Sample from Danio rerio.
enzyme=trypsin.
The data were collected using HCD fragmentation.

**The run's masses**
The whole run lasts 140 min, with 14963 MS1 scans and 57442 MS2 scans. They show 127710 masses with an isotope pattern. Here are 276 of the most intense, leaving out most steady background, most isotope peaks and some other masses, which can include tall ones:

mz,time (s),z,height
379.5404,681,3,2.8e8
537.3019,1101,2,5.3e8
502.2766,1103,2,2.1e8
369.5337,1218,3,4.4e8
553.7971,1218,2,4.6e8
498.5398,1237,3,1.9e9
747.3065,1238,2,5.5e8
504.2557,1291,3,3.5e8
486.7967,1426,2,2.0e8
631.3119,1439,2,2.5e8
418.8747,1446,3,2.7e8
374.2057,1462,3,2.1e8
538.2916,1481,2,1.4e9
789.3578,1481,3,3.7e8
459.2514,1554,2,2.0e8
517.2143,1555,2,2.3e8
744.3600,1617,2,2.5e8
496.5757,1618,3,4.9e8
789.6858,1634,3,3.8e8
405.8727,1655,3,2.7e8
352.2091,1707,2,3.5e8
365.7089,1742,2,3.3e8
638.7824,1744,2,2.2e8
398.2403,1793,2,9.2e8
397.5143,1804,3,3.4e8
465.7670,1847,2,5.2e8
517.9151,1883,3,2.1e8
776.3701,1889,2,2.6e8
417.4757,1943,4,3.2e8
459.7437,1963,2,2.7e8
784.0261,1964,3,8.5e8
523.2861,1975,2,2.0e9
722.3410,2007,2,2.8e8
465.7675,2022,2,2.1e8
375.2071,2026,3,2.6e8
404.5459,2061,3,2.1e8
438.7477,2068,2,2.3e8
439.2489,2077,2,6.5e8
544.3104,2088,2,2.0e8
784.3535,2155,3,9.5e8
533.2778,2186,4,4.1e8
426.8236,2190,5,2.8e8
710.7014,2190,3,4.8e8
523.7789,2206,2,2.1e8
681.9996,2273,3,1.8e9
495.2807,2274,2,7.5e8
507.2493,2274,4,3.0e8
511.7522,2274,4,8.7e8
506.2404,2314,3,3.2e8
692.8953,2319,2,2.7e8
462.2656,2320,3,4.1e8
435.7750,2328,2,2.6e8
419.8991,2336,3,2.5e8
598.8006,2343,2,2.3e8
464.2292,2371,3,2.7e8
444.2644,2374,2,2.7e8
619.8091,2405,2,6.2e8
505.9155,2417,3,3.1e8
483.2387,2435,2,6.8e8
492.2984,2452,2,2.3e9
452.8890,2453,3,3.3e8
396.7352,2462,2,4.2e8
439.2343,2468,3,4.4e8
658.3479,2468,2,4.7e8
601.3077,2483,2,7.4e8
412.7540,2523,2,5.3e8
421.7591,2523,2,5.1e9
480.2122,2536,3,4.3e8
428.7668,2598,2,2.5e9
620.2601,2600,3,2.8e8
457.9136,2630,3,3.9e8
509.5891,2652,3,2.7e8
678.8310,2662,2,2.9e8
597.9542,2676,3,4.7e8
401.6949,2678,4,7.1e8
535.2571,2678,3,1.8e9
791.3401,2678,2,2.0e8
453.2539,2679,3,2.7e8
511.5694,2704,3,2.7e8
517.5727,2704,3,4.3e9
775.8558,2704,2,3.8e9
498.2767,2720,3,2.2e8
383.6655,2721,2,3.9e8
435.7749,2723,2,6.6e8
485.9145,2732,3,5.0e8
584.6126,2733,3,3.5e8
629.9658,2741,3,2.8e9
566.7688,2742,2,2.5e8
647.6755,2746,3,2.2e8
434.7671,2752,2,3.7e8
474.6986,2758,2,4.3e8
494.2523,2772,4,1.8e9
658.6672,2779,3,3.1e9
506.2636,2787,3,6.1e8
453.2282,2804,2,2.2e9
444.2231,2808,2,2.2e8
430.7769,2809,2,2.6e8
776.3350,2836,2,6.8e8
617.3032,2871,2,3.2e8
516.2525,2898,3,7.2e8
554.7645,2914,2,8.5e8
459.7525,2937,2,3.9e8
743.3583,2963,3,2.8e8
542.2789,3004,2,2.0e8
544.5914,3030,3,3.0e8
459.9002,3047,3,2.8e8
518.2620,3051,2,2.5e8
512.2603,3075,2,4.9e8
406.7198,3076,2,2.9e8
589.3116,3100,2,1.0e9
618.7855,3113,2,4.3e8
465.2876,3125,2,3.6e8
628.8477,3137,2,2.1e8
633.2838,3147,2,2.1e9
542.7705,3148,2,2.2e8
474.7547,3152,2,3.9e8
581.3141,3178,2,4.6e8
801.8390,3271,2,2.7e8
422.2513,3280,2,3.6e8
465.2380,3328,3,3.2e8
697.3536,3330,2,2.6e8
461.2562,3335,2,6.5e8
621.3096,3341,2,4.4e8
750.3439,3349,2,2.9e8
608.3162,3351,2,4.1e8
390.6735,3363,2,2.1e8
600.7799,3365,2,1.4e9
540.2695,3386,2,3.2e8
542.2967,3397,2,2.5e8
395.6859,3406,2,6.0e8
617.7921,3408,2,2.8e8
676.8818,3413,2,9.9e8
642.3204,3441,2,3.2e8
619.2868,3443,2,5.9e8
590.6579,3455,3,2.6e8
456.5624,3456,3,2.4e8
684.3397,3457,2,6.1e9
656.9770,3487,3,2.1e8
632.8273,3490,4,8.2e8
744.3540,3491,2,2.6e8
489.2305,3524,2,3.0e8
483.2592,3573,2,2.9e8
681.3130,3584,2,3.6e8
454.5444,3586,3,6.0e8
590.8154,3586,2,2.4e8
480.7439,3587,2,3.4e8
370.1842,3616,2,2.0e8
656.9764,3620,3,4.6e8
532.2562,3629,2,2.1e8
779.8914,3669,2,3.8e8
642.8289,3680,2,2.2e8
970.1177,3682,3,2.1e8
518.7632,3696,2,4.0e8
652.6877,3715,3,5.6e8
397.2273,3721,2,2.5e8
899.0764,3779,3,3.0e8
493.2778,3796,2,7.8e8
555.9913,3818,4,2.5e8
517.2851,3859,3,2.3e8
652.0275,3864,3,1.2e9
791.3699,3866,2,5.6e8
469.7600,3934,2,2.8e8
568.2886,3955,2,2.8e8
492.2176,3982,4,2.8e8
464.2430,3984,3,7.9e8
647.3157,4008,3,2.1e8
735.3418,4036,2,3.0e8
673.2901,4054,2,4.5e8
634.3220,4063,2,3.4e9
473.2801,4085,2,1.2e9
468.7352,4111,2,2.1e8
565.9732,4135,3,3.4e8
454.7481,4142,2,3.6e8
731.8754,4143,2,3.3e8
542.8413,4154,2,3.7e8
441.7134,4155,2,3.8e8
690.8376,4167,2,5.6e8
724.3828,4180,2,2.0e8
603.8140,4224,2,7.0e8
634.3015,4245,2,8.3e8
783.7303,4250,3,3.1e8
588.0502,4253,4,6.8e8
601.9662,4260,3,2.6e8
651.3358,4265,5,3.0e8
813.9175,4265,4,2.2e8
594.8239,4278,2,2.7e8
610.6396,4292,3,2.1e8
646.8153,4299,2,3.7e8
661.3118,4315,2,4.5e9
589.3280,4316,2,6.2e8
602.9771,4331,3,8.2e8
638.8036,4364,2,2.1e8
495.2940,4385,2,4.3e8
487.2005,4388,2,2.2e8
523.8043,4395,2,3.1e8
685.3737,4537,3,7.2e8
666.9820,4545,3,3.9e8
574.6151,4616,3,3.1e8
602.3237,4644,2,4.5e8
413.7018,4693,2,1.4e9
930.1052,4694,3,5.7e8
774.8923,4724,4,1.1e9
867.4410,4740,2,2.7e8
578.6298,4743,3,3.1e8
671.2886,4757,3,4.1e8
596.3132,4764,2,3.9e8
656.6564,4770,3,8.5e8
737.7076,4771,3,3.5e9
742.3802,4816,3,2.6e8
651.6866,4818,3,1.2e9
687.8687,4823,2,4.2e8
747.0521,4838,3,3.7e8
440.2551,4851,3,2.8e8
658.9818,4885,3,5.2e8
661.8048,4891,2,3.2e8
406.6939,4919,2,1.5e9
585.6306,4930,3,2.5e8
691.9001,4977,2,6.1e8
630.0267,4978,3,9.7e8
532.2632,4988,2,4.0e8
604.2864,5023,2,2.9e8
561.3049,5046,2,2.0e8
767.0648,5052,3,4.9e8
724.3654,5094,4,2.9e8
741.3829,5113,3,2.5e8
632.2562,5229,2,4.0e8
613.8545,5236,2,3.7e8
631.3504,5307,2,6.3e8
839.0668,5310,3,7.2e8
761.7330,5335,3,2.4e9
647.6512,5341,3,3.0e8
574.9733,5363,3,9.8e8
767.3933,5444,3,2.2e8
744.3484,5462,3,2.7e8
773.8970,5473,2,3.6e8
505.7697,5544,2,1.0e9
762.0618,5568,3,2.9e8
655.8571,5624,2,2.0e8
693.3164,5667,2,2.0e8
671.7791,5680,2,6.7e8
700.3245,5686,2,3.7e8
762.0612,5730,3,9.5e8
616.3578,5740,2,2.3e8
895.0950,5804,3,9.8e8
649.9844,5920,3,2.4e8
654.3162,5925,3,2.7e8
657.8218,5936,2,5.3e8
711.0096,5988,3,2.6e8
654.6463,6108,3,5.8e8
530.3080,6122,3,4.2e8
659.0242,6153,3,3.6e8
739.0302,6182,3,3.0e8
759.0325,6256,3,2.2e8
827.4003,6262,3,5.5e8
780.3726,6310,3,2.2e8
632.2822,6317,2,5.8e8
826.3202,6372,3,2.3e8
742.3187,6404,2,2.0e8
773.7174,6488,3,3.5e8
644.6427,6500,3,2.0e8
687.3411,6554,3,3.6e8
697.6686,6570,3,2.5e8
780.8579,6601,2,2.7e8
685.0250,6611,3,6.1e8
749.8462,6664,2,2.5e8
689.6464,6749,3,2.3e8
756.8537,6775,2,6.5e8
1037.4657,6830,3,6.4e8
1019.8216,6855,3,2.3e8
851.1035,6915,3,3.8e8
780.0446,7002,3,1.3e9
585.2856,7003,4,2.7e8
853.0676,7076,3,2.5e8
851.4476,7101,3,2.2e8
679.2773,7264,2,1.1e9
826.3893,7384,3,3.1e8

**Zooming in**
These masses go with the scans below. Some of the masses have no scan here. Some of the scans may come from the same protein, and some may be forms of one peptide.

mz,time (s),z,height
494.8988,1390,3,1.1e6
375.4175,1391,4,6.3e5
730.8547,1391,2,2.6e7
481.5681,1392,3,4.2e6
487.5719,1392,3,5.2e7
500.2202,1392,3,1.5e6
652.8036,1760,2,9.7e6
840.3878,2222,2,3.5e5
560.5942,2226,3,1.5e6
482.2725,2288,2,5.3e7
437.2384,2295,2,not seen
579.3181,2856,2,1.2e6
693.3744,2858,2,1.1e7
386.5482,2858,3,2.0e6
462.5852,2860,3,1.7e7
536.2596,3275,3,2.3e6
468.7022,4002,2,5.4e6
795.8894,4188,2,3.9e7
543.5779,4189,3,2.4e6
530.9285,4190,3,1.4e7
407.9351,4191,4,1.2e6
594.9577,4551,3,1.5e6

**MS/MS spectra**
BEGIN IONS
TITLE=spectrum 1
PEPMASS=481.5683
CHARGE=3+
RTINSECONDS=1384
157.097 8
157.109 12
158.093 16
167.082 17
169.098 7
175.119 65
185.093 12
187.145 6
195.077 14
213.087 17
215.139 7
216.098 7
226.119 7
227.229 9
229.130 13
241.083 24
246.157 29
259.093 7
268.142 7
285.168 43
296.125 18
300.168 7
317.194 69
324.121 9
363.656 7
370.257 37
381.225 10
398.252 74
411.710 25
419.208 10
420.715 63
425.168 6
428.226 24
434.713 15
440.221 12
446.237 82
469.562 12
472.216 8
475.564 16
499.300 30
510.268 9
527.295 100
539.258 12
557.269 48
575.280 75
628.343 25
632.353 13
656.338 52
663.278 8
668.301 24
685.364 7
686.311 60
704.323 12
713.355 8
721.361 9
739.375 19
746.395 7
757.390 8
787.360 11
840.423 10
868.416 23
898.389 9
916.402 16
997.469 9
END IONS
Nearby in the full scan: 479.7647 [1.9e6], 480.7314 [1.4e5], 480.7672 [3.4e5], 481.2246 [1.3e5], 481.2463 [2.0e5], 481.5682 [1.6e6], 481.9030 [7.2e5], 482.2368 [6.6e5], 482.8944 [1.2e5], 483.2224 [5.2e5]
Peak annotations: 175.119 y1 | 246.157 y2 | 317.194 y3 | 446.237 y4 | 575.280 y5 | 686.311 y6 | 787.360 y7 | 916.402 y8 | 285.168 b2 | 398.252 b3 | 527.295 b4 | 656.338 b5 | 757.390 b6 | 868.416 b7 | 434.713 b7^2 | 997.469 b8 | 157.109 y1-H2O | 158.093 y1-NH3 | 229.130 y2-NH3 | 300.168 y3-NH3 | 428.226 y4-H2O | 557.269 y5-H2O | 668.301 y6-H2O | 898.389 y8-H2O | 268.142 b2-NH3 | 381.225 b3-NH3 | 510.268 b4-NH3 | 739.375 b6-H2O | 370.257 a3 | 499.300 a4 | 628.343 a5 | 840.423 a7 | 475.564 p-H2O^3 | 185.093 internal TE[Dehydrated]-CO | 195.077 internal TE[Dehydrated]-H2O | 213.087 internal TE[Dehydrated] | 241.083 internal E[Dehydrated]E | 259.093 internal EE
Proposed peptide: RQLEETE[Dehydrated]EEAAR (0.65); or RQLEET[Dehydrated]EEEAAR (0.20)
From: Myosin-9a isoform X1 (myh9a, A0A8M2BD16)

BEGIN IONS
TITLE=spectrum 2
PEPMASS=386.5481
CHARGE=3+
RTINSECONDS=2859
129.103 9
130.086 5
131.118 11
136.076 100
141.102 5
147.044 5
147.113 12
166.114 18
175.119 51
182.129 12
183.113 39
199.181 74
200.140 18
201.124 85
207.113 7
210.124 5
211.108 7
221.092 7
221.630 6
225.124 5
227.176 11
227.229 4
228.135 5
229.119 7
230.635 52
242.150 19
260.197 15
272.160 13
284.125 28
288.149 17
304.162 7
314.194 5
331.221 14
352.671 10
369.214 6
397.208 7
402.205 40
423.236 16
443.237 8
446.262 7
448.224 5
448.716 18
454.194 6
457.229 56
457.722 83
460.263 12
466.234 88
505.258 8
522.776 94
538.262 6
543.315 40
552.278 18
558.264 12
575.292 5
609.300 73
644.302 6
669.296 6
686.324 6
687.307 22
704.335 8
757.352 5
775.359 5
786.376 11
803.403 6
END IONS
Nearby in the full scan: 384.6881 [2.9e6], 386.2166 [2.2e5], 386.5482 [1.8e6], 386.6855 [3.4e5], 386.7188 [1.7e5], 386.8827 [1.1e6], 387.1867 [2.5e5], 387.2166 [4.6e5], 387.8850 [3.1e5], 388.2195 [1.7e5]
Peak annotations: 175.119 y1 | 331.221 y2 | 166.114 y2^2 | 460.263 y3 | 230.635 y3^2 | 575.292 y4 | 288.149 y4^2 | 704.335 y5 | 352.671 y5^2 | 803.403 y6 | 402.205 y6^2 | 466.234 y7^2 | 522.776 y8^2 | 227.176 b2 | 314.194 y2-NH3 | 443.237 y3-NH3 | 221.630 y3-H2O^2 | 558.264 y4-NH3 | 686.324 y5-H2O | 687.307 y5-NH3 | 786.376 y6-NH3 | 457.229 y7-H2O^2 | 457.722 y7-NH3^2 | 199.181 a2 | 200.140 internal QV-CO | 201.124 internal VE-CO | 211.108 internal VE-H2O | 228.135 internal QV | 229.119 internal VE | 242.150 internal LQ
Proposed peptide: LLQVEDERR (0.99)
From: Myosin-9a isoform X1 (myh9a, A0A8M2BD16)

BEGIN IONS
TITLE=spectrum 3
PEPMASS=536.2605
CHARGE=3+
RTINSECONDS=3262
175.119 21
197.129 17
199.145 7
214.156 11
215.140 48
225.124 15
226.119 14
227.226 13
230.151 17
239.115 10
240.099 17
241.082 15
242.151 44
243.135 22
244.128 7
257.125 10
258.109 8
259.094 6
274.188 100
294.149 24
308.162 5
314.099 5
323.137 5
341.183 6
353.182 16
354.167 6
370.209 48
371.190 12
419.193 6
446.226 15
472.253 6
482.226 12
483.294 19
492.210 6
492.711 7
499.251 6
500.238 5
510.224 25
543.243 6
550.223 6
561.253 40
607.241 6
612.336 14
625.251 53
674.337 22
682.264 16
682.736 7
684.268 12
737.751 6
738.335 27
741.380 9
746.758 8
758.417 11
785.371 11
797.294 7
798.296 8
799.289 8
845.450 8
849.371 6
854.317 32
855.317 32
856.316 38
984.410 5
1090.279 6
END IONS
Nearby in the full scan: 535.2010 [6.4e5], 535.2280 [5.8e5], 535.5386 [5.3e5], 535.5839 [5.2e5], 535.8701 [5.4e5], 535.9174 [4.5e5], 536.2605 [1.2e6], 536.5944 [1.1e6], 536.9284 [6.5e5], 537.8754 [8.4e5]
Peak annotations: 294.149 y2 | 510.224 y4 | 625.251 y5 | 738.335 y6 | 242.151 b2 | 370.209 b3 | 483.294 b4 | 612.336 b5 | 741.380 b6 | 230.151 y2-CH4SO | 446.226 y4-CH4SO | 492.210 y4-H2O | 561.253 y5-CH4SO | 607.241 y5-H2O | 674.337 y6-CH4SO | 849.371 y7-NH3 | 225.124 b2-NH3 | 353.182 b3-NH3 | 214.156 a2 | 499.251 internal QQLE | 500.238 internal QLEE
Proposed peptide: IQQLEEQLDSEM[Oxidation]K (0.99)
From: Myosin-9a isoform X1 (myh9a, A0A8M2BD16)

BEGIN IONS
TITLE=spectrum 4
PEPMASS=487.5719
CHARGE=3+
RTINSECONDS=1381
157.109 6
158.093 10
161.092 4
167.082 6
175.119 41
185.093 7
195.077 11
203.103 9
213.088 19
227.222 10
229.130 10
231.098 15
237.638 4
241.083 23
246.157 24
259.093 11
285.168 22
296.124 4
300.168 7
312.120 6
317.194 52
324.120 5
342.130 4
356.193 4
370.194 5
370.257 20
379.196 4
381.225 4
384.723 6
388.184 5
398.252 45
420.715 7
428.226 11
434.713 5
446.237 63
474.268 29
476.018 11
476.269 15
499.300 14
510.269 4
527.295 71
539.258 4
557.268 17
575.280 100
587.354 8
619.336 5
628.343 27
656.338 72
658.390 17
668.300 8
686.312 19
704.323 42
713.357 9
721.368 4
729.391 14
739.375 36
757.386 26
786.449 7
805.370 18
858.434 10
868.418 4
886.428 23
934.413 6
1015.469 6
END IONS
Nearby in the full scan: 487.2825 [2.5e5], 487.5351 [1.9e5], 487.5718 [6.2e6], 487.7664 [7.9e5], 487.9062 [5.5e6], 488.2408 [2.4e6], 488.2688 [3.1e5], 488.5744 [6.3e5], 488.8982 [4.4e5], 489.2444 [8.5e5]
Peak annotations: 175.119 y1 | 246.157 y2 | 317.194 y3 | 446.237 y4 | 575.280 y5 | 704.323 y6 | 805.370 y7 | 934.413 y8 | 285.168 b2 | 398.252 b3 | 527.295 b4 | 656.338 b5 | 757.386 b6 | 379.196 b6^2 | 886.428 b7 | 1015.469 b8 | 157.109 y1-H2O | 158.093 y1-NH3 | 229.130 y2-NH3 | 300.168 y3-NH3 | 428.226 y4-H2O | 557.268 y5-H2O | 686.312 y6-H2O | 381.225 b3-NH3 | 510.269 b4-NH3 | 739.375 b6-H2O | 370.194 b6-H2O^2 | 868.418 b7-H2O | 434.713 b7-H2O^2 | 370.257 a3 | 499.300 a4 | 628.343 a5 | 729.391 a6 | 858.434 a7 | 203.103 internal ET-CO | 213.088 internal ET-H2O | 231.098 internal ET | 241.083 internal EE-H2O | 259.093 internal EE
Proposed peptide: RQLEETEEEAAR (0.99)
From: Myosin-9a isoform X1 (myh9a, A0A8M2BD16)

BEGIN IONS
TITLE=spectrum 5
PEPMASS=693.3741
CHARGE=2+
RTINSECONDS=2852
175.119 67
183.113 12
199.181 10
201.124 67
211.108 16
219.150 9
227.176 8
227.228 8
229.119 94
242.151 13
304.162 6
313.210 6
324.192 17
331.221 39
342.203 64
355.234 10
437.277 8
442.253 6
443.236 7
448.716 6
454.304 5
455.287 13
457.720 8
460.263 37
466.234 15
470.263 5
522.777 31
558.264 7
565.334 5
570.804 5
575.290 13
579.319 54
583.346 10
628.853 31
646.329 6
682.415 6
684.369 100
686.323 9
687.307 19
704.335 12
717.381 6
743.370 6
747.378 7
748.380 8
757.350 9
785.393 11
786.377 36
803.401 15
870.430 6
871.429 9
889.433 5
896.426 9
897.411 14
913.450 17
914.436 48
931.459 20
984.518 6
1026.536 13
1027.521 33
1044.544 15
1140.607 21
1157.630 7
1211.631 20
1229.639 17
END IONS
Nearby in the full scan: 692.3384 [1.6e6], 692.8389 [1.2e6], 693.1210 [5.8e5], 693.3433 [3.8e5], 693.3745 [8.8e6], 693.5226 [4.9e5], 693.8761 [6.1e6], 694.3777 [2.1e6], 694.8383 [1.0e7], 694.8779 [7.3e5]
Compared with scan 2, this peptide measures about 228.11 Da heavier. The two peak together, so the shorter may have broken off the longer in the ion source. The peaks in common include scan 2's y1, y2, y3, y4, y5, y6, y7^2 and y8^2. Shifted by that mass: scan 2's b2 to 455.287 (b4 here).
Peak annotations: 175.119 y1 | 331.221 y2 | 460.263 y3 | 575.290 y4 | 704.335 y5 | 803.401 y6 | 931.459 y7 | 466.234 y7^2 | 1044.544 y8 | 522.777 y8^2 | 1157.630 y9 | 579.319 y9^2 | 628.853 y10^2 | 229.119 b2 | 342.203 b3 | 455.287 b4 | 583.346 b5 | 682.415 b6 | 1211.631 b10 | 313.210 y2-H2O | 442.253 y3-H2O | 443.236 y3-NH3 | 558.264 y4-NH3 | 686.323 y5-H2O | 687.307 y5-NH3 | 785.393 y6-H2O | 786.377 y6-NH3 | 913.450 y7-H2O | 914.436 y7-NH3 | 457.720 y7-NH3^2 | 1026.536 y8-H2O | 1027.521 y8-NH3 | 1140.607 y9-NH3 | 570.804 y9-NH3^2 | 211.108 b2-H2O | 324.192 b3-H2O | 437.277 b4-H2O | 565.334 b5-H2O | 201.124 a2 | 684.369 p-H2O^2 | 199.181 internal LL-CO | 227.176 internal LL | 242.151 internal LQ | 355.234 internal LLQ | 454.304 internal VLLQ | 470.263 internal LQVE
Proposed peptide: EVLLQVEDERR (0.99)
From: Myosin-9a isoform X1 (myh9a, A0A8M2BD16)

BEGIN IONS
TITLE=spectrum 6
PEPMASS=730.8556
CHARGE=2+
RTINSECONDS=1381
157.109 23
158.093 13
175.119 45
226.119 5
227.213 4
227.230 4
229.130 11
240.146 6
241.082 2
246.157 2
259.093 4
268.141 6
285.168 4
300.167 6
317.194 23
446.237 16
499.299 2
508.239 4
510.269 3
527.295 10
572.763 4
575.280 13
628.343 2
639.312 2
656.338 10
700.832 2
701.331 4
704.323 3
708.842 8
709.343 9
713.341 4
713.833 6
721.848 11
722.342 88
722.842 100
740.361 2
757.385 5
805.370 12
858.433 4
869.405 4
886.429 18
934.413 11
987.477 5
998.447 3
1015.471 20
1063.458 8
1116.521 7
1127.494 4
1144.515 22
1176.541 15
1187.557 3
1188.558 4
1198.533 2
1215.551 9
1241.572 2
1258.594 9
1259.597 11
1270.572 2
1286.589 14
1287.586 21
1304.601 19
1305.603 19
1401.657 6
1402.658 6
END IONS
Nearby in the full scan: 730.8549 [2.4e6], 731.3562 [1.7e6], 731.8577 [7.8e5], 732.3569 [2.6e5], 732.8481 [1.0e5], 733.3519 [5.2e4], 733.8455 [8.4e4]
Same neutral mass as scan 4, at another charge and at about the same time. Shared peaks include that scan's y1, y2, y3, y4, y5, y6, y7 and y8.
Peak annotations: 175.119 y1 | 246.157 y2 | 317.194 y3 | 446.237 y4 | 575.280 y5 | 704.323 y6 | 805.370 y7 | 934.413 y8 | 1063.458 y9 | 1176.541 y10 | 1304.601 y11 | 285.168 b2 | 527.295 b4 | 656.338 b5 | 757.385 b6 | 886.429 b7 | 1015.471 b8 | 508.239 b8^2 | 1144.515 b9 | 572.763 b9^2 | 1215.551 b10 | 1286.589 b11 | 157.109 y1-H2O | 158.093 y1-NH3 | 229.130 y2-NH3 | 300.167 y3-NH3 | 268.141 b2-NH3 | 510.269 b4-NH3 | 639.312 b5-NH3 | 740.361 b6-NH3 | 869.405 b7-NH3 | 998.447 b8-NH3 | 1127.494 b9-NH3 | 1198.533 b10-NH3 | 499.299 a4 | 628.343 a5 | 858.433 a7 | 987.477 a8 | 1116.521 a9 | 1187.557 a10 | 1258.594 a11 | 721.848 p-H2O^2 | 722.342 p-NH3^2 | 241.082 internal EE-H2O | 259.093 internal EE | 722.842 p-NH3^2+i | 1188.558 a10+i | 1259.597 a11+i | 1287.586 b11+i | 1305.603 y11+i
Proposed peptide: RQLEETEEEAAR (0.99)
From: Myosin-9a isoform X1 (myh9a, A0A8M2BD16)

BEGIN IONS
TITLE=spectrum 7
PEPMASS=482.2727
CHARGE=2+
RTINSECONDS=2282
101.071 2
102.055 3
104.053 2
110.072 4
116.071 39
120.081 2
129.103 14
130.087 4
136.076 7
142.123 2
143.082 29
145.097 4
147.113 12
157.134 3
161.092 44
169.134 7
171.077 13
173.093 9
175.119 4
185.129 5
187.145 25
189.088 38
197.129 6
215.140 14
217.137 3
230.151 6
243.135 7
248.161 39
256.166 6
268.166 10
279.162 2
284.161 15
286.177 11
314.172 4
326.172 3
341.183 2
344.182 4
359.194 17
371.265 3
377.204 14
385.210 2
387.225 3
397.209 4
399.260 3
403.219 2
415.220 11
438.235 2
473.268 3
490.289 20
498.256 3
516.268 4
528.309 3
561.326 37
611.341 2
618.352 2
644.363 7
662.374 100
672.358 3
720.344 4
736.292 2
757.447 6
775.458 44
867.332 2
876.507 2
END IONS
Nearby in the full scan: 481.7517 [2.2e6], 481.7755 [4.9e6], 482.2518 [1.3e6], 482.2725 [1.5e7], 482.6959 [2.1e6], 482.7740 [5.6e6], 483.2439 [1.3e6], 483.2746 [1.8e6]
Peak annotations: 147.113 y1 | 248.161 y2 | 377.204 y3 | 490.289 y4 | 561.326 y5 | 662.374 y6 | 775.458 y7 | 876.507 y8 | 189.088 b2 | 403.219 b4 | 129.103 y1-H2O | 130.087 y1-NH3 | 230.151 y2-H2O | 359.194 y3-H2O | 644.363 y6-H2O | 757.447 y7-H2O | 171.077 b2-H2O | 284.161 b3-H2O | 385.210 b4-H2O | 161.092 a2 | 473.268 p-H2O^2 | 145.097 internal TA-CO | 157.134 internal AL-CO | 173.093 internal TA | 185.129 internal AL | 187.145 internal TI-CO | 197.129 internal TI-H2O | 215.140 internal TI | 243.135 internal LE | 268.166 internal ITA-H2O | 286.177 internal ITA | 314.172 internal ALE | 326.172 internal LET-H2O | 344.182 internal LET | 387.225 internal TITA | 399.260 internal ITAL | 415.220 internal TALE | 102.055 E immonium
Proposed peptide: STITALETK (0.99)
From: Myosin-9a isoform X1 (myh9a, A0A8M2BD16)

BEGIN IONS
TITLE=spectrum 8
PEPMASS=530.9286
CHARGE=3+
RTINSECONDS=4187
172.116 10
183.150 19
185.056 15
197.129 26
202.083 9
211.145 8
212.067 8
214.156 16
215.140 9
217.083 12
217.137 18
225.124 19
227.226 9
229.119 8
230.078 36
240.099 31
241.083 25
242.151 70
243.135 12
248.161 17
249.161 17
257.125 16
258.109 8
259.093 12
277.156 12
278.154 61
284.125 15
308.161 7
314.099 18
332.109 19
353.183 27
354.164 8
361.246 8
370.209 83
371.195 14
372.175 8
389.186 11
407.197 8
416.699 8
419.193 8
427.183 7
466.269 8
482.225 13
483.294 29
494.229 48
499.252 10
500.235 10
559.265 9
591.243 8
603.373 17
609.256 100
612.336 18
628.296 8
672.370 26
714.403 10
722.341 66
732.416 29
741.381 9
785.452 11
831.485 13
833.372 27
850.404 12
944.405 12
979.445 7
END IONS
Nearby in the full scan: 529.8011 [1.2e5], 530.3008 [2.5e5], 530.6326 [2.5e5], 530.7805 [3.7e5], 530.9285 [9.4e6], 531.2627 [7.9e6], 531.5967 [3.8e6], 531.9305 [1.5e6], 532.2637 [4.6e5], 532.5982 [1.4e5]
Compared with scan 3, the neutral mass is about 16.00 Da lighter. Recurring here: that scan's b2, b3, b4, b5 and b6. Moved by the same mass: that scan's y2 to 278.154, y4 to 494.229, y5 to 609.256, y6 to 722.341.
Peak annotations: 278.154 y2 | 407.197 y3 | 494.229 y4 | 609.256 y5 | 722.341 y6 | 850.404 y7 | 979.445 y8 | 242.151 b2 | 370.209 b3 | 483.294 b4 | 612.336 b5 | 741.381 b6 | 389.186 y3-H2O | 591.243 y5-H2O | 833.372 y7-NH3 | 416.699 y7-H2O^2 | 225.124 b2-NH3 | 353.183 b3-NH3 | 466.269 b4-NH3 | 214.156 a2 | 215.140 internal LE-CO | 217.083 internal SE | 229.119 internal LD | 240.099 internal EQ-H2O | 241.083 internal EE-H2O | 243.135 internal LE | 257.125 internal QQ | 258.109 internal EQ | 259.093 internal EE | 314.099 internal DSE-H2O | 332.109 internal DSE | 354.164 internal LEE-H2O | 371.195 internal QLE | 372.175 internal LEE | 499.252 internal QQLE | 500.235 internal QLEE
Proposed peptide: IQQLEEQLDSEMK (0.99)
From: Myosin-9a isoform X1 (myh9a, A0A8M2BD16)

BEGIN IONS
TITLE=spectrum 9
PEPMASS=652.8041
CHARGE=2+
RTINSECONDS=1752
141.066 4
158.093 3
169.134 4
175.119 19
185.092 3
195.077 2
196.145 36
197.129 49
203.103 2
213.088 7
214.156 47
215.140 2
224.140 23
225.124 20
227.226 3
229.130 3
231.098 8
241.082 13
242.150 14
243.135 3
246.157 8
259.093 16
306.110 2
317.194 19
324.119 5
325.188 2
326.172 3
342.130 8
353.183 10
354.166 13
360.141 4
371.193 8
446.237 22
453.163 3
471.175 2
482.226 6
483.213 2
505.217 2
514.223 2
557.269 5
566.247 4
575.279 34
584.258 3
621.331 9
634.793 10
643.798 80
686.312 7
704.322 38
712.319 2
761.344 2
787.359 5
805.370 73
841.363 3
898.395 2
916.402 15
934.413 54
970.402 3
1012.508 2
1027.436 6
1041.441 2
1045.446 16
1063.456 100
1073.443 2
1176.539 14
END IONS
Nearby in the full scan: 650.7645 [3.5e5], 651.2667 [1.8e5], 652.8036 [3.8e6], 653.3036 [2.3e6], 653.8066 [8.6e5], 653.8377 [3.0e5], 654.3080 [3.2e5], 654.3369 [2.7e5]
Relative to scan 4, the neutral mass is about 156.10 Da lighter. The peaks in common include scan 4's y1, y2, y3, y4, y5, y6, y7 and y8. Shifted by that mass: scan 4's b3 to 242.150 (b2 here), b4 to 371.193 (b3 here).
Peak annotations: 175.119 y1 | 246.157 y2 | 317.194 y3 | 446.237 y4 | 575.279 y5 | 704.322 y6 | 805.370 y7 | 934.413 y8 | 1063.456 y9 | 1176.539 y10 | 242.150 b2 | 371.193 b3 | 158.093 y1-NH3 | 229.130 y2-NH3 | 557.269 y5-H2O | 686.312 y6-H2O | 787.359 y7-H2O | 916.402 y8-H2O | 1045.446 y9-H2O | 224.140 b2-H2O | 225.124 b2-NH3 | 353.183 b3-H2O | 354.166 b3-NH3 | 482.226 b4-H2O | 483.213 b4-NH3 | 584.258 b5-NH3 | 712.319 b6-H2O | 841.363 b7-H2O | 970.402 b8-H2O | 1041.441 b9-H2O | 214.156 a2 | 643.798 p-H2O^2 | 203.103 internal ET-CO | 213.088 internal ET-H2O | 215.140 internal LE-CO | 231.098 internal ET | 241.082 internal EE-H2O | 243.135 internal LE | 259.093 internal EE | 342.130 internal EET-H2O | 360.141 internal EET
Proposed peptide: QLEETEEEAAR (0.99)
From: Myosin-9a isoform X1 (myh9a, A0A8M2BD16)

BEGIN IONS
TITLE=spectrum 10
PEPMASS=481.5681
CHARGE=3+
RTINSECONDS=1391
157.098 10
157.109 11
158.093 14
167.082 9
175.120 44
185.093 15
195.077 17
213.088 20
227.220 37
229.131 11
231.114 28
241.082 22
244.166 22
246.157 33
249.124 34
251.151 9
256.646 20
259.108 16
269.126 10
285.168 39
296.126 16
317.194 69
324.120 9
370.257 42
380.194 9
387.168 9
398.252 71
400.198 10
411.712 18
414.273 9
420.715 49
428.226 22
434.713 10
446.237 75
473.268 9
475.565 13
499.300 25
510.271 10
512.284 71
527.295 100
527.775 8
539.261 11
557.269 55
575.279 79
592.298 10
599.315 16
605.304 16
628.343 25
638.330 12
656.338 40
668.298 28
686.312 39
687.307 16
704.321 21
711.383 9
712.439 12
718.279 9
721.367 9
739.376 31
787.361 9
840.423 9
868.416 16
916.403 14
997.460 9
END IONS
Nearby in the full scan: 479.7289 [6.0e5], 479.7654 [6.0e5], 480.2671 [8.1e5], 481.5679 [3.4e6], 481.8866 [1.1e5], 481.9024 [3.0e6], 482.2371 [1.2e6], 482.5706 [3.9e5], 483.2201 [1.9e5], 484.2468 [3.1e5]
Against scan 4, this peptide measures about 18.01 Da lighter. Recurring here: scan 4's b4, b5, y1, y2, y3, y4, y5 and y6. Moved by the same mass: that scan's b6 to 739.376, b7 to 868.416, b8 to 997.460, y7 to 787.361, y8 to 916.403.
Peak annotations: 175.120 y1 | 246.157 y2 | 317.194 y3 | 446.237 y4 | 575.279 y5 | 704.321 y6 | 787.361 y7 | 916.403 y8 | 285.168 b2 | 398.252 b3 | 527.295 b4 | 656.338 b5 | 739.376 b6 | 868.416 b7 | 434.713 b7^2 | 997.460 b8 | 157.109 y1-H2O | 158.093 y1-NH3 | 229.131 y2-NH3 | 428.226 y4-H2O | 557.269 y5-H2O | 686.312 y6-H2O | 510.271 b4-NH3 | 638.330 b5-H2O | 721.367 b6-H2O | 370.257 a3 | 499.300 a4 | 628.343 a5 | 711.383 a6 | 840.423 a7 | 475.565 p-H2O^3 | 185.093 internal ET[Dehydrated]-CO | 195.077 internal ET[Dehydrated]-H2O | 213.088 internal ET[Dehydrated]
Proposed peptide: RQLEET[Dehydrated]EEEAAR (0.85); or RQLEETE[Dehydrated]EEAAR (0.05)
From: Myosin-9a isoform X1 (myh9a, A0A8M2BD16)

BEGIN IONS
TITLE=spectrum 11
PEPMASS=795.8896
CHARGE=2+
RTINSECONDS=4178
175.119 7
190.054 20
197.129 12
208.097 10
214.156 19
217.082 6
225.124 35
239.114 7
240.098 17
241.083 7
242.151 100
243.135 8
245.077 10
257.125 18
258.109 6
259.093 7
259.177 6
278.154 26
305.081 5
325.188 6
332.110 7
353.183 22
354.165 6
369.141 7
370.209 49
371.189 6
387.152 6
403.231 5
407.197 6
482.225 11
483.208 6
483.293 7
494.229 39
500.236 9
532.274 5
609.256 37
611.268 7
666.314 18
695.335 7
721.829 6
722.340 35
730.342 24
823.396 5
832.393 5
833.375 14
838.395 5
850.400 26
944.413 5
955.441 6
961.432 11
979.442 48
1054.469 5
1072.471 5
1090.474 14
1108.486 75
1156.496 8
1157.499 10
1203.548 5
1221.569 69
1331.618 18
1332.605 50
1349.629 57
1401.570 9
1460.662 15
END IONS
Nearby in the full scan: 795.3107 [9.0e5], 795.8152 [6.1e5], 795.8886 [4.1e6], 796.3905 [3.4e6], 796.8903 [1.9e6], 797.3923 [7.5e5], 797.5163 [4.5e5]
The same neutral mass as scan 8, in a different charge state and at about the same time. Recurring here: that scan's b4, y2, y3, y4, y5, y6, y7 and y8.
Peak annotations: 278.154 y2 | 407.197 y3 | 494.229 y4 | 609.256 y5 | 722.340 y6 | 850.400 y7 | 979.442 y8 | 1108.486 y9 | 1221.569 y10 | 1349.629 y11 | 242.151 b2 | 370.209 b3 | 483.293 b4 | 832.393 y7-H2O | 833.375 y7-NH3 | 961.432 y8-H2O | 1090.474 y9-H2O | 1203.548 y10-H2O | 1331.618 y11-H2O | 1332.605 y11-NH3 | 666.314 y11-H2O^2 | 1460.662 y12-NH3 | 730.342 y12-H2O^2 | 225.124 b2-NH3 | 353.183 b3-NH3 | 214.156 a2 | 217.082 internal SE | 240.098 internal EQ-H2O | 241.083 internal EE-H2O | 243.135 internal LE | 257.125 internal QQ | 258.109 internal EQ | 259.093 internal EE | 332.110 internal DSE | 369.141 internal EEQ-H2O | 387.152 internal EEQ | 500.236 internal QLEE
Proposed peptide: IQQLEEQLDSEMK (0.99)
From: Myosin-9a isoform X1 (myh9a, A0A8M2BD16)

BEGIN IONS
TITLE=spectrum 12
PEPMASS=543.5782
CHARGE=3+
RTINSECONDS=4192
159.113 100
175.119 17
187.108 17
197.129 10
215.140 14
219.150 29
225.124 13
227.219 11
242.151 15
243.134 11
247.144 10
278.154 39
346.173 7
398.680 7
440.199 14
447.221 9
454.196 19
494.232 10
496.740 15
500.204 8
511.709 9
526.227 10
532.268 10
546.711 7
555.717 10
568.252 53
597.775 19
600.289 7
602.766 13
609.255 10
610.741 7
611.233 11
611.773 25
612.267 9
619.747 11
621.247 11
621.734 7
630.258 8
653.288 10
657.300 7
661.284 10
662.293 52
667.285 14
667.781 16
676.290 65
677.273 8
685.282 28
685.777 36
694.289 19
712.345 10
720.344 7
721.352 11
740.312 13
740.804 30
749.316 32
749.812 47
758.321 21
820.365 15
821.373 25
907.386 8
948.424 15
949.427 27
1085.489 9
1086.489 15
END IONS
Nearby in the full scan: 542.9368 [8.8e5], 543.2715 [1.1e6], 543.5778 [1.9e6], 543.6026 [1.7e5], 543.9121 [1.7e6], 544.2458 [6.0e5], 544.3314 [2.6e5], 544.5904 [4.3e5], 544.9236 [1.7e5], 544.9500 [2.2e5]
Relative to scan 11, this peptide measures about 37.95 Da heavier. Shared peaks include that scan's b2, y2, y4 and y5.
Peak annotations: 278.154 y2 | 494.232 y4 | 609.255 y5 | 630.258 y10^2 | 694.289 y11^2 | 758.321 y12^2 | 242.151 b2 | 907.386 b7 | 685.282 y11-H2O^2 | 685.777 y11-NH3^2 | 749.316 y12-H2O^2 | 749.812 y12-NH3^2 | 225.124 b2-NH3
Proposed peptide: IQQLEEQLDSEMK, carrying a calcium ion in place of two protons (+37.947 Da) at an undetermined site (0.90)
From: Myosin-9a isoform X1 (myh9a, A0A8M2BD16)

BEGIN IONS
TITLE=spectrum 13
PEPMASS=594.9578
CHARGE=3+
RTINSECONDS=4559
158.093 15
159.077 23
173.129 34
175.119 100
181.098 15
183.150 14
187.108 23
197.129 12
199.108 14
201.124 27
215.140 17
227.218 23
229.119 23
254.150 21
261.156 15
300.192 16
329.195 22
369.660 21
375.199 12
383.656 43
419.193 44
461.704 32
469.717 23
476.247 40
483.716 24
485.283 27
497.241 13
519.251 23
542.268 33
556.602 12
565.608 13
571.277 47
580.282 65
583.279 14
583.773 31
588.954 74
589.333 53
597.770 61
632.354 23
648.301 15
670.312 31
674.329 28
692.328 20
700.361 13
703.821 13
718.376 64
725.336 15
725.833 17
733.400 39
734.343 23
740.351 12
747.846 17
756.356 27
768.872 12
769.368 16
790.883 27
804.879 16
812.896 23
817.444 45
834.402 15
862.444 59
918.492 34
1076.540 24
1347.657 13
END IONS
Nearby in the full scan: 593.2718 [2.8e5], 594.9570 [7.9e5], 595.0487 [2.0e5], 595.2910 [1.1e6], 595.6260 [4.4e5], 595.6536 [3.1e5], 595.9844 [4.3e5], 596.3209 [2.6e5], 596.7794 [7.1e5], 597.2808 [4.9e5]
Peak annotations: 175.119 y1 | 375.199 y3 | 476.247 y4 | 589.333 y5 | 718.376 y6 | 817.444 y7 | 918.492 y8 | 692.328 y12^2 | 756.356 y13^2 | 812.896 y14^2 | 542.268 y14^3 | 571.277 y15^3 | 159.077 b2 | 158.093 y1-NH3 | 700.361 y6-H2O | 648.301 y11-NH3^2 | 747.846 y13-NH3^2 | 254.150 b3-H2O | 588.954 p-H2O^3 | 300.192 internal VTV
Proposed peptide: ASLQAEQVTVELTAER, carrying a calcium ion in place of two protons (+37.947 Da) at an undetermined site (0.90)
From: Myosin-9a isoform X1 (myh9a, A0A8M2BD16)

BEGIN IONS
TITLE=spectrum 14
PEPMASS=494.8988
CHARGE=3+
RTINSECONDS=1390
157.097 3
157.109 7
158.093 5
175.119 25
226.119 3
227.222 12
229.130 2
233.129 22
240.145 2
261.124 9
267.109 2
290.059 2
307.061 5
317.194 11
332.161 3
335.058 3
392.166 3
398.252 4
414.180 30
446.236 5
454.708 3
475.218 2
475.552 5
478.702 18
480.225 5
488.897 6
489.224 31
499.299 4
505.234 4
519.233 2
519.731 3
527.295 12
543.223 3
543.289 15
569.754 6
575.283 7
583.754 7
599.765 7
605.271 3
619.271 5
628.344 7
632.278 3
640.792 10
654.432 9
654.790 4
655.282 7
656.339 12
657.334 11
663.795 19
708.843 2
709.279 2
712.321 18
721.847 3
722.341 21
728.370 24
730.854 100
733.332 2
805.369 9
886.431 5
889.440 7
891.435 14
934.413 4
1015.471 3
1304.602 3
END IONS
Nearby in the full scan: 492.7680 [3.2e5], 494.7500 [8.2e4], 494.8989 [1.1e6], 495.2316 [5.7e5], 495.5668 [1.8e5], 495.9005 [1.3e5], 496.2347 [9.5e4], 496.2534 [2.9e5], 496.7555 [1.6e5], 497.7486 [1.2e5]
Compared with scan 6, the neutral mass is about 21.98 Da heavier. The peaks in common include scan 6's b4, b5, y1, y3, y4 and y5. Shifted by that mass, divided by the ion's charge: that scan's b8^2 to 519.233, b9^2 to 583.754.
Peak annotations: 175.119 y1 | 317.194 y3 | 446.236 y4 | 575.283 y5 | 414.180 y7^2 | 478.702 y8^2 | 543.223 y9^2 | 599.765 y10^2 | 663.795 y11^2 | 398.252 b3 | 527.295 b4 | 656.339 b5 | 454.708 b7^2 | 519.233 b8^2 | 583.754 b9^2 | 619.271 b10^2 | 654.790 b11^2 | 157.109 y1-H2O | 158.093 y1-NH3 | 229.130 y2-NH3 | 709.279 y6-NH3 | 655.282 y11-NH3^2 | 499.299 a4 | 628.344 a5 | 488.897 p-H2O^3 | 489.224 p-NH3^3
Proposed peptide: RQLEETEEEAAR, carrying a sodium ion in place of a proton (+21.982 Da) at an undetermined site (0.90)
From: Myosin-9a isoform X1 (myh9a, A0A8M2BD16)

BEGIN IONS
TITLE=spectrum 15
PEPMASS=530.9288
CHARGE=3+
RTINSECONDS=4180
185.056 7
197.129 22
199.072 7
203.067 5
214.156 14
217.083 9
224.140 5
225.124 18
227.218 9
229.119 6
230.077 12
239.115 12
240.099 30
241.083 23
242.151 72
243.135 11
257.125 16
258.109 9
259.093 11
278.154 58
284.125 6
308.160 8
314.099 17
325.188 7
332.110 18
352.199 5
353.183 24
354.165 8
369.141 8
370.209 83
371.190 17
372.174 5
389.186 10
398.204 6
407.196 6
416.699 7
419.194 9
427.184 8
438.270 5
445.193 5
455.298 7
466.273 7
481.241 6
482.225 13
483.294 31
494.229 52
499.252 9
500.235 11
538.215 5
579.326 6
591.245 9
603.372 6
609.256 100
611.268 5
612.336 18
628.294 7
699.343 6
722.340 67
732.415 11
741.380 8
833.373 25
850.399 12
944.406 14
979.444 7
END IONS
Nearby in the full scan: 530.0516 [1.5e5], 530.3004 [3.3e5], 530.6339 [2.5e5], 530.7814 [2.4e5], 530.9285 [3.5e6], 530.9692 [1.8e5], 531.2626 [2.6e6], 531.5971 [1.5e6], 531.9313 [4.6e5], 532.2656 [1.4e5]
The same neutral mass as scan 11, in a different charge state and at about the same time. Recurring here: that scan's b4, y2, y3, y4, y5, y6, y7 and y8.
Peak annotations: 278.154 y2 | 407.196 y3 | 494.229 y4 | 609.256 y5 | 722.340 y6 | 850.399 y7 | 979.444 y8 | 242.151 b2 | 370.209 b3 | 483.294 b4 | 612.336 b5 | 741.380 b6 | 389.186 y3-H2O | 591.245 y5-H2O | 833.373 y7-NH3 | 416.699 y7-H2O^2 | 224.140 b2-H2O | 225.124 b2-NH3 | 352.199 b3-H2O | 353.183 b3-NH3 | 214.156 a2 | 455.298 a4 | 185.056 internal DS-H2O | 199.072 internal SE-H2O | 203.067 internal DS | 217.083 internal SE | 229.119 internal LD | 240.099 internal EQ-H2O | 241.083 internal EE-H2O | 243.135 internal LE | 257.125 internal QQ | 258.109 internal EQ | 259.093 internal EE | 314.099 internal DSE-H2O | 332.110 internal DSE | 445.193 internal LDSE | 499.252 internal QQLE | 500.235 internal QLEE
Proposed peptide: IQQLEEQLDSEMK (0.99)
From: Myosin-9a isoform X1 (myh9a, A0A8M2BD16)

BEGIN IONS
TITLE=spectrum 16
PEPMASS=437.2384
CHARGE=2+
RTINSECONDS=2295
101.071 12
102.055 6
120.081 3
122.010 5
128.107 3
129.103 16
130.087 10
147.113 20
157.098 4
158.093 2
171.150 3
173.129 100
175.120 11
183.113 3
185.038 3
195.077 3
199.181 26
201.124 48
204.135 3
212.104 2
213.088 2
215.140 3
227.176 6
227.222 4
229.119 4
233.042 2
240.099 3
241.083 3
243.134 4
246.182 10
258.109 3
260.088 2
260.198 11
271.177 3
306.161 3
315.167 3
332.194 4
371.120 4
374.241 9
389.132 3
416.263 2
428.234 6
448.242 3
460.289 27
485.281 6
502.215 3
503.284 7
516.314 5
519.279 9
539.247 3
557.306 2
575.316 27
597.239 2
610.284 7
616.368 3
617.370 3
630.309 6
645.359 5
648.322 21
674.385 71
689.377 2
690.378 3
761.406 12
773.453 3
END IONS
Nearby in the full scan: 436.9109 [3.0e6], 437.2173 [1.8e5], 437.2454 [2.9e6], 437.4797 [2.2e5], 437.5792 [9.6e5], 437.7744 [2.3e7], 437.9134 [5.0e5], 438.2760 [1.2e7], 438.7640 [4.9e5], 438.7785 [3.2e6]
Peak annotations: 147.113 y1 | 246.182 y2 | 374.241 y4 | 503.284 y5 | 616.368 y6 | 258.109 b2 | 129.103 y1-H2O | 130.087 y1-NH3 | 240.099 b2-H2O | 241.083 b2-NH3 | 539.247 b5-H2O | 610.284 b6-H2O | 101.071 a1 | 428.234 p-H2O^2 | 102.055 E immonium
Proposed peptide: QELEGAVK (0.99)
From: Myosin-9a isoform X1 (myh9a, A0A8M2BD16)

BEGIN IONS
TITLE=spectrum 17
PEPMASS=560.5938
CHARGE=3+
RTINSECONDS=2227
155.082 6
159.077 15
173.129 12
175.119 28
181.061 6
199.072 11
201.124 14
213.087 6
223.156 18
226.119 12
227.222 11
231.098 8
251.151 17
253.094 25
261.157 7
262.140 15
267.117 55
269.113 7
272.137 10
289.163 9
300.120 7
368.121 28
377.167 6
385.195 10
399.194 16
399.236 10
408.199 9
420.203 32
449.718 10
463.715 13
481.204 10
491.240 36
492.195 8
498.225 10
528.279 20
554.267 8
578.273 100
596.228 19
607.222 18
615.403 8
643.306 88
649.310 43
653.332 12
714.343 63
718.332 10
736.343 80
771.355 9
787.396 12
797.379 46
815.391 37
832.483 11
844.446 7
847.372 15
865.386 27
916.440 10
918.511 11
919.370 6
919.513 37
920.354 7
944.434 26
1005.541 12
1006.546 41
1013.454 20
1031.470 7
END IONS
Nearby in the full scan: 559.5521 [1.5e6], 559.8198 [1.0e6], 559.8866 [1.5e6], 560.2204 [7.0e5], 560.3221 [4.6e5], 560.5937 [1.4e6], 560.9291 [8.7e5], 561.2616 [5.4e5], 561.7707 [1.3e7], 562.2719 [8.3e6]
Peak annotations: 175.119 y1 | 289.163 y2 | 420.203 y3 | 491.240 y4 | 578.273 y5 | 649.310 y6 | 736.343 y7 | 865.386 y8 | 399.236 b3 | 528.279 b4 | 643.306 b5 | 714.343 b6 | 815.391 b7 | 408.199 b7^2 | 944.434 b8 | 1031.470 b9 | 272.137 y2-NH3 | 718.332 y7-H2O | 847.372 y8-H2O | 797.379 b7-H2O | 399.194 b7-H2O^2 | 463.715 b8-H2O^2 | 1013.454 b9-H2O | 787.396 a7 | 916.440 a8 | 159.077 internal SA | 213.087 internal TE-H2O | 231.098 internal TE
Proposed peptide: RELEDATESASAMNR (0.99)
From: Myosin-9a isoform X1 (myh9a, A0A8M2BD16)

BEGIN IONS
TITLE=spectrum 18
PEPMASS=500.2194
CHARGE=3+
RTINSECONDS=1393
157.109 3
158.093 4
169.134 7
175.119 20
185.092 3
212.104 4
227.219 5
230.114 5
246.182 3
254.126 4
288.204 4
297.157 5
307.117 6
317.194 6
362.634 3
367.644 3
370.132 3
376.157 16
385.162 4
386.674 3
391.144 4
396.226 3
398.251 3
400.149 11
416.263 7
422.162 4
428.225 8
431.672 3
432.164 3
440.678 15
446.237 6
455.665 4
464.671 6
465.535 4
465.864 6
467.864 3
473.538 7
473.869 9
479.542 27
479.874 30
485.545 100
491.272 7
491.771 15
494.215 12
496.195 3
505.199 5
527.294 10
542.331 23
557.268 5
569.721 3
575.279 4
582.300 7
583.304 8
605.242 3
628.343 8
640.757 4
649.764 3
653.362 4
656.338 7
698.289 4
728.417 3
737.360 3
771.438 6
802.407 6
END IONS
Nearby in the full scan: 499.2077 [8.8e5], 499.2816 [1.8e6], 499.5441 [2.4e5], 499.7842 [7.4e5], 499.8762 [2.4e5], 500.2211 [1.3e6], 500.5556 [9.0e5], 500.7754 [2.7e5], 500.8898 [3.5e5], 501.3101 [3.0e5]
Relative to scan 6, this peptide measures about 37.94 Da heavier. Recurring here: that scan's b4, b5, y1, y3, y4 and y5.
Peak annotations: 175.119 y1 | 317.194 y3 | 446.237 y4 | 575.279 y5 | 422.162 y7^2 | 398.251 b3 | 527.294 b4 | 656.338 b5 | 157.109 y1-H2O | 158.093 y1-NH3 | 428.225 y4-H2O | 557.268 y5-H2O | 362.634 y6-H2O^2 | 628.343 a5 | 494.215 p-H2O^3
Proposed peptide: RQLEETEEEAAR with a calcium ion in place of two protons (+37.947 Da) (unlocalised) (0.90)
From: Myosin-9a isoform X1 (myh9a, A0A8M2BD16)

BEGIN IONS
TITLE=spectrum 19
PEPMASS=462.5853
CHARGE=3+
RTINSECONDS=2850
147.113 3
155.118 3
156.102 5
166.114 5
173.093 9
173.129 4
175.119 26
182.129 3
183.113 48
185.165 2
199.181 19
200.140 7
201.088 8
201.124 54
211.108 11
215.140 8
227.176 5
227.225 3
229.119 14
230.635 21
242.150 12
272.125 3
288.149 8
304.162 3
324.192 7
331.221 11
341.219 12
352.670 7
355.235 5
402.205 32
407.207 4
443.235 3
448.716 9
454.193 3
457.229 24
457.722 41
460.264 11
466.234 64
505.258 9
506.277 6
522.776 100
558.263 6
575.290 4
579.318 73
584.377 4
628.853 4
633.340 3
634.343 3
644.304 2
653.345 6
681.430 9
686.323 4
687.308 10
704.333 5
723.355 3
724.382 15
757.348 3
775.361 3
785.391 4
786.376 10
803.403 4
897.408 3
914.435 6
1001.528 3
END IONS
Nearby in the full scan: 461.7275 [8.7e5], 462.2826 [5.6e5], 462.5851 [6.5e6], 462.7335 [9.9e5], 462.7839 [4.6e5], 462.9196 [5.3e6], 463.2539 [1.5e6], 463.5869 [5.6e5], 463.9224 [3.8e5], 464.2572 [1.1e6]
Same neutral mass as scan 5, in a different charge state and at about the same time. The peaks in common include that scan's y3, y4, y5, y6, y7^2, y8^2, y9^2 and y10^2.
Peak annotations: 175.119 y1 | 331.221 y2 | 166.114 y2^2 | 460.264 y3 | 230.635 y3^2 | 575.290 y4 | 288.149 y4^2 | 704.333 y5 | 352.670 y5^2 | 803.403 y6 | 402.205 y6^2 | 466.234 y7^2 | 522.776 y8^2 | 579.318 y9^2 | 628.853 y10^2 | 229.119 b2 | 443.235 y3-NH3 | 558.263 y4-NH3 | 686.323 y5-H2O | 687.308 y5-NH3 | 785.391 y6-H2O | 786.376 y6-NH3 | 914.435 y7-NH3 | 457.229 y7-H2O^2 | 457.722 y7-NH3^2 | 211.108 b2-H2O | 324.192 b3-H2O | 201.124 a2 | 199.181 internal LL-CO | 227.176 internal LL | 242.150 internal LQ | 341.219 internal LQV | 355.235 internal LLQ
Proposed peptide: EVLLQVEDERR (0.99)
From: Myosin-9a isoform X1 (myh9a, A0A8M2BD16)

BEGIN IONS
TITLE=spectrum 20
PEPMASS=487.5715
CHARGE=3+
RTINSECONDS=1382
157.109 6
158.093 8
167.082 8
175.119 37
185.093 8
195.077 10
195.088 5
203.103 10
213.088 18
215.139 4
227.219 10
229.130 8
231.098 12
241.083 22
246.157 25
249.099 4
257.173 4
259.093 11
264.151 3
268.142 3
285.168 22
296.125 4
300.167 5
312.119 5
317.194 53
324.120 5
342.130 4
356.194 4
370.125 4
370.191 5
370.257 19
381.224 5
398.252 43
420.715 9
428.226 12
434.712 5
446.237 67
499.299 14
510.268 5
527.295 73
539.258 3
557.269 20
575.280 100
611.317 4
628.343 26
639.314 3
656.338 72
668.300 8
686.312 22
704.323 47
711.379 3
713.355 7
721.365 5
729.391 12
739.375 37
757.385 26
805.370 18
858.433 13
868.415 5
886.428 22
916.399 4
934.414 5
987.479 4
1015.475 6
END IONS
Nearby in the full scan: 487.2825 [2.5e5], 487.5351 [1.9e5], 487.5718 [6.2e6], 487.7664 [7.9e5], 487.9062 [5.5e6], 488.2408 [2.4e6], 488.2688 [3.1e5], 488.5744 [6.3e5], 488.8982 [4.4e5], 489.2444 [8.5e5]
The same precursor as scan 4 and at about the same time. Recurring here: scan 4's y1, y2, y3, y4, y5, y6, y7 and y8.
Peak annotations: 175.119 y1 | 246.157 y2 | 317.194 y3 | 446.237 y4 | 575.280 y5 | 704.323 y6 | 805.370 y7 | 934.414 y8 | 285.168 b2 | 398.252 b3 | 527.295 b4 | 264.151 b4^2 | 656.338 b5 | 757.385 b6 | 886.428 b7 | 1015.475 b8 | 157.109 y1-H2O | 158.093 y1-NH3 | 229.130 y2-NH3 | 300.167 y3-NH3 | 428.226 y4-H2O | 557.269 y5-H2O | 686.312 y6-H2O | 916.399 y8-H2O | 268.142 b2-NH3 | 381.224 b3-NH3 | 510.268 b4-NH3 | 639.314 b5-NH3 | 739.375 b6-H2O | 370.191 b6-H2O^2 | 868.415 b7-H2O | 434.712 b7-H2O^2 | 257.173 a2 | 370.257 a3 | 499.299 a4 | 628.343 a5 | 729.391 a6 | 858.433 a7 | 987.479 a8 | 203.103 internal ET-CO | 213.088 internal ET-H2O | 231.098 internal ET | 241.083 internal EE-H2O | 259.093 internal EE
Proposed peptide: RQLEETEEEAAR (0.99)
From: Myosin-9a isoform X1 (myh9a, A0A8M2BD16)

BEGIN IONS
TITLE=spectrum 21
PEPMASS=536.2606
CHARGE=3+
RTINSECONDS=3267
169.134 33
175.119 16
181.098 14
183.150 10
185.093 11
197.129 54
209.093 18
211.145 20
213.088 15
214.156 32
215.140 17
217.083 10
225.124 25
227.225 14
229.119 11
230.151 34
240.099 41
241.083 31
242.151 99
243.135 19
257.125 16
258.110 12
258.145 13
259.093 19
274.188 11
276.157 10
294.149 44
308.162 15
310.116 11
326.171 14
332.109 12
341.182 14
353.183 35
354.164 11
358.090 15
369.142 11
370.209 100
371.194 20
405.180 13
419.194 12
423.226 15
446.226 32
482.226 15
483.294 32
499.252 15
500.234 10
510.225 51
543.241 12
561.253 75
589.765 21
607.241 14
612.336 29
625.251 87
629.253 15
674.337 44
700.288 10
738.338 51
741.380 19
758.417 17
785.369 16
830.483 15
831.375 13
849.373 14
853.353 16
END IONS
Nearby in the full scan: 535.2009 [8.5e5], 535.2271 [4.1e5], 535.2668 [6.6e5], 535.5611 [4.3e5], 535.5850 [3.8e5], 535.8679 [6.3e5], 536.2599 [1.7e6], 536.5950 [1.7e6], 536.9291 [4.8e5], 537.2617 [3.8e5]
The same precursor as scan 3 and at about the same time. The peaks in common include scan 3's b3, b4, b5, b6, y2, y4, y5 and y6.
Peak annotations: 294.149 y2 | 510.225 y4 | 625.251 y5 | 738.338 y6 | 242.151 b2 | 370.209 b3 | 483.294 b4 | 612.336 b5 | 741.380 b6 | 230.151 y2-CH4SO | 405.180 y3-H2O | 446.226 y4-CH4SO | 561.253 y5-CH4SO | 607.241 y5-H2O | 674.337 y6-CH4SO | 849.373 y7-NH3 | 225.124 b2-NH3 | 353.183 b3-NH3 | 214.156 a2 | 215.140 internal LE-CO | 217.083 internal SE | 229.119 internal LD | 240.099 internal EQ-H2O | 241.083 internal EE-H2O | 243.135 internal LE | 257.125 internal QQ | 258.110 internal EQ | 259.093 internal EE | 332.109 internal DSE | 371.194 internal QLE | 499.252 internal QQLE | 500.234 internal QLEE
Proposed peptide: IQQLEEQLDSEM[Oxidation]K (0.99)
From: Myosin-9a isoform X1 (myh9a, A0A8M2BD16)

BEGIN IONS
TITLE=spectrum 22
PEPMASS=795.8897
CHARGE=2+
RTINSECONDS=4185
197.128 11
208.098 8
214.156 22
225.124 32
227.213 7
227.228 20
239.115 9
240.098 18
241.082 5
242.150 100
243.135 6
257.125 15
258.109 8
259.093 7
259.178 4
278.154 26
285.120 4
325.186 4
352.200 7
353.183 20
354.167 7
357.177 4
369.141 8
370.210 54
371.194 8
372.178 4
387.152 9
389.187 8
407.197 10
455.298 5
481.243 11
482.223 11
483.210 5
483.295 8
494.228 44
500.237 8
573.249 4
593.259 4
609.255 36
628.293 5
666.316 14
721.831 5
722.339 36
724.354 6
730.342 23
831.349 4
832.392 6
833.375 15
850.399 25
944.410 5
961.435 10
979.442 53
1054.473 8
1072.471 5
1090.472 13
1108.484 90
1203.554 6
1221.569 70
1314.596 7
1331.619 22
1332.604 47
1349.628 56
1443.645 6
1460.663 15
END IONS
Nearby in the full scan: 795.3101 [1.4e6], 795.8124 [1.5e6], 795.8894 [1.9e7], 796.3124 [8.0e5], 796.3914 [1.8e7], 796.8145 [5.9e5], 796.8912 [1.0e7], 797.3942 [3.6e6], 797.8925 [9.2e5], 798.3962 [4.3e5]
The same precursor as scan 11 and at about the same time. Shared peaks include that scan's y4, y5, y6, y7, y8, y9, y10 and y11.
Peak annotations: 278.154 y2 | 407.197 y3 | 494.228 y4 | 609.255 y5 | 722.339 y6 | 850.399 y7 | 979.442 y8 | 1108.484 y9 | 1221.569 y10 | 1349.628 y11 | 242.150 b2 | 370.210 b3 | 483.295 b4 | 389.187 y3-H2O | 832.392 y7-H2O | 833.375 y7-NH3 | 961.435 y8-H2O | 1090.472 y9-H2O | 1203.554 y10-H2O | 1331.619 y11-H2O | 1332.604 y11-NH3 | 666.316 y11-H2O^2 | 1460.663 y12-NH3 | 730.342 y12-H2O^2 | 225.124 b2-NH3 | 352.200 b3-H2O | 353.183 b3-NH3 | 724.354 b6-NH3 | 214.156 a2 | 455.298 a4 | 240.098 internal EQ-H2O | 241.082 internal EE-H2O | 243.135 internal LE | 257.125 internal QQ | 258.109 internal EQ | 259.093 internal EE | 354.167 internal LEE-H2O | 357.177 internal QLD | 369.141 internal EEQ-H2O | 371.194 internal QLE | 372.178 internal LEE | 387.152 internal EEQ | 500.237 internal QLEE
Proposed peptide: IQQLEEQLDSEMK (0.99)
From: Myosin-9a isoform X1 (myh9a, A0A8M2BD16)

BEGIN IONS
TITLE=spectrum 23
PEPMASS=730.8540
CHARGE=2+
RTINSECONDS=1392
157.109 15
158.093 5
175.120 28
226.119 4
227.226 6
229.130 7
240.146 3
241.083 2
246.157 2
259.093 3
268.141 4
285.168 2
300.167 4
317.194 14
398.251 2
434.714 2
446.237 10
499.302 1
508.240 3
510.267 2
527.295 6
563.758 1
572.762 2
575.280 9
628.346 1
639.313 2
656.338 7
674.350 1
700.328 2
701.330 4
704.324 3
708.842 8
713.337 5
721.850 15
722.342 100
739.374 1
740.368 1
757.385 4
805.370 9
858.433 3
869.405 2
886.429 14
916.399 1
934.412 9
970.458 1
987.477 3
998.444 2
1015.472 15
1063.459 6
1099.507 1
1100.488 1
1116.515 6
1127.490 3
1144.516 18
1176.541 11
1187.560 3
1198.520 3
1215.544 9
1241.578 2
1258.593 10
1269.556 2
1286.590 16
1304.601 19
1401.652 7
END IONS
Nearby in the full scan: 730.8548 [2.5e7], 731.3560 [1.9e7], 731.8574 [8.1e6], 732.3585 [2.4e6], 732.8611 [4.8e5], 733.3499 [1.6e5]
Same neutral mass as scan 4, at another charge and at about the same time. Recurring here: scan 4's y1, y2, y3, y4, y5, y6, y7 and y8.
Peak annotations: 175.120 y1 | 246.157 y2 | 317.194 y3 | 446.237 y4 | 575.280 y5 | 704.324 y6 | 805.370 y7 | 934.412 y8 | 1063.459 y9 | 1176.541 y10 | 1304.601 y11 | 285.168 b2 | 398.251 b3 | 527.295 b4 | 656.338 b5 | 757.385 b6 | 886.429 b7 | 1015.472 b8 | 508.240 b8^2 | 1144.516 b9 | 572.762 b9^2 | 1215.544 b10 | 1286.590 b11 | 157.109 y1-H2O | 158.093 y1-NH3 | 229.130 y2-NH3 | 300.167 y3-NH3 | 916.399 y8-H2O | 268.141 b2-NH3 | 510.267 b4-NH3 | 639.313 b5-NH3 | 739.374 b6-H2O | 869.405 b7-NH3 | 434.714 b7-H2O^2 | 998.444 b8-NH3 | 1127.490 b9-NH3 | 563.758 b9-H2O^2 | 1198.520 b10-NH3 | 1269.556 b11-NH3 | 499.302 a4 | 628.346 a5 | 858.433 a7 | 987.477 a8 | 1116.515 a9 | 1187.560 a10 | 1258.593 a11 | 721.850 p-H2O^2 | 722.342 p-NH3^2 | 241.083 internal EE-H2O | 259.093 internal EE
Proposed peptide: RQLEETEEEAAR (0.99)
From: Myosin-9a isoform X1 (myh9a, A0A8M2BD16)

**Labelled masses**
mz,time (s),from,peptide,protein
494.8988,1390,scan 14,"RQLEETEEEAAR plus a sodium ion in place of a proton (+21.982 Da), site not determined",myh9a
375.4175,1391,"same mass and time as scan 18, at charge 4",RQLEETEEEAAR with a calcium ion in place of two protons (+37.947 Da) (unlocalised),myh9a
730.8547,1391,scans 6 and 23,RQLEETEEEAAR,myh9a
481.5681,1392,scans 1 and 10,RQLEET[Dehydrated]EEEAAR (site uncertain),myh9a
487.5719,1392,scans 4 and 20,RQLEETEEEAAR,myh9a
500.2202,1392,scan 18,RQLEETEEEAAR with a calcium ion in place of two protons (+37.947 Da); the site is not settled,myh9a
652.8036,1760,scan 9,QLEETEEEAAR,myh9a
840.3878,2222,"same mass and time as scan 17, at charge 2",RELEDATESASAMNR,myh9a
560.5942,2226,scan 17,RELEDATESASAMNR,myh9a
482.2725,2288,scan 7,STITALETK,myh9a
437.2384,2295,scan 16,QELEGAVK,myh9a
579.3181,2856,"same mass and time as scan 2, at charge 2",LLQVEDERR,myh9a
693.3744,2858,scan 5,EVLLQVEDERR,myh9a
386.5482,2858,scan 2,LLQVEDERR,myh9a
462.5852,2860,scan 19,EVLLQVEDERR,myh9a
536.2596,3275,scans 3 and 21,IQQLEEQLDSEM[Oxidation]K,myh9a
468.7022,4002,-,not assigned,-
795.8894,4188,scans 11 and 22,IQQLEEQLDSEMK,myh9a
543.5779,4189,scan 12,"IQQLEEQLDSEMK plus a calcium ion in place of two protons (+37.947 Da), site not determined",myh9a
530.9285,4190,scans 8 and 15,IQQLEEQLDSEMK,myh9a
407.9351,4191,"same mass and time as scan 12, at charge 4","IQQLEEQLDSEMK, carrying a calcium ion in place of two protons (+37.947 Da) at an undetermined site",myh9a
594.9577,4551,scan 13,ASLQAEQVTVELTAER with a calcium ion in place of two protons (+37.947 Da); the site is not settled,myh9a

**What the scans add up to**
- Scans 1, 2, 3, 4, 5, 6, 7, 8, 9, 10, 11, 12, 13, 14, 15, 16, 17, 18, 19, 20, 21, 22 and 23: 9 peptides of Myosin-9a isoform X1 (myh9a, A0A8M2BD16). These scans cover residues 1759-1774, 1799-1806, 1811-1832, 1850-1860, 1881-1892 and 1902-1916 of its 1961 residues.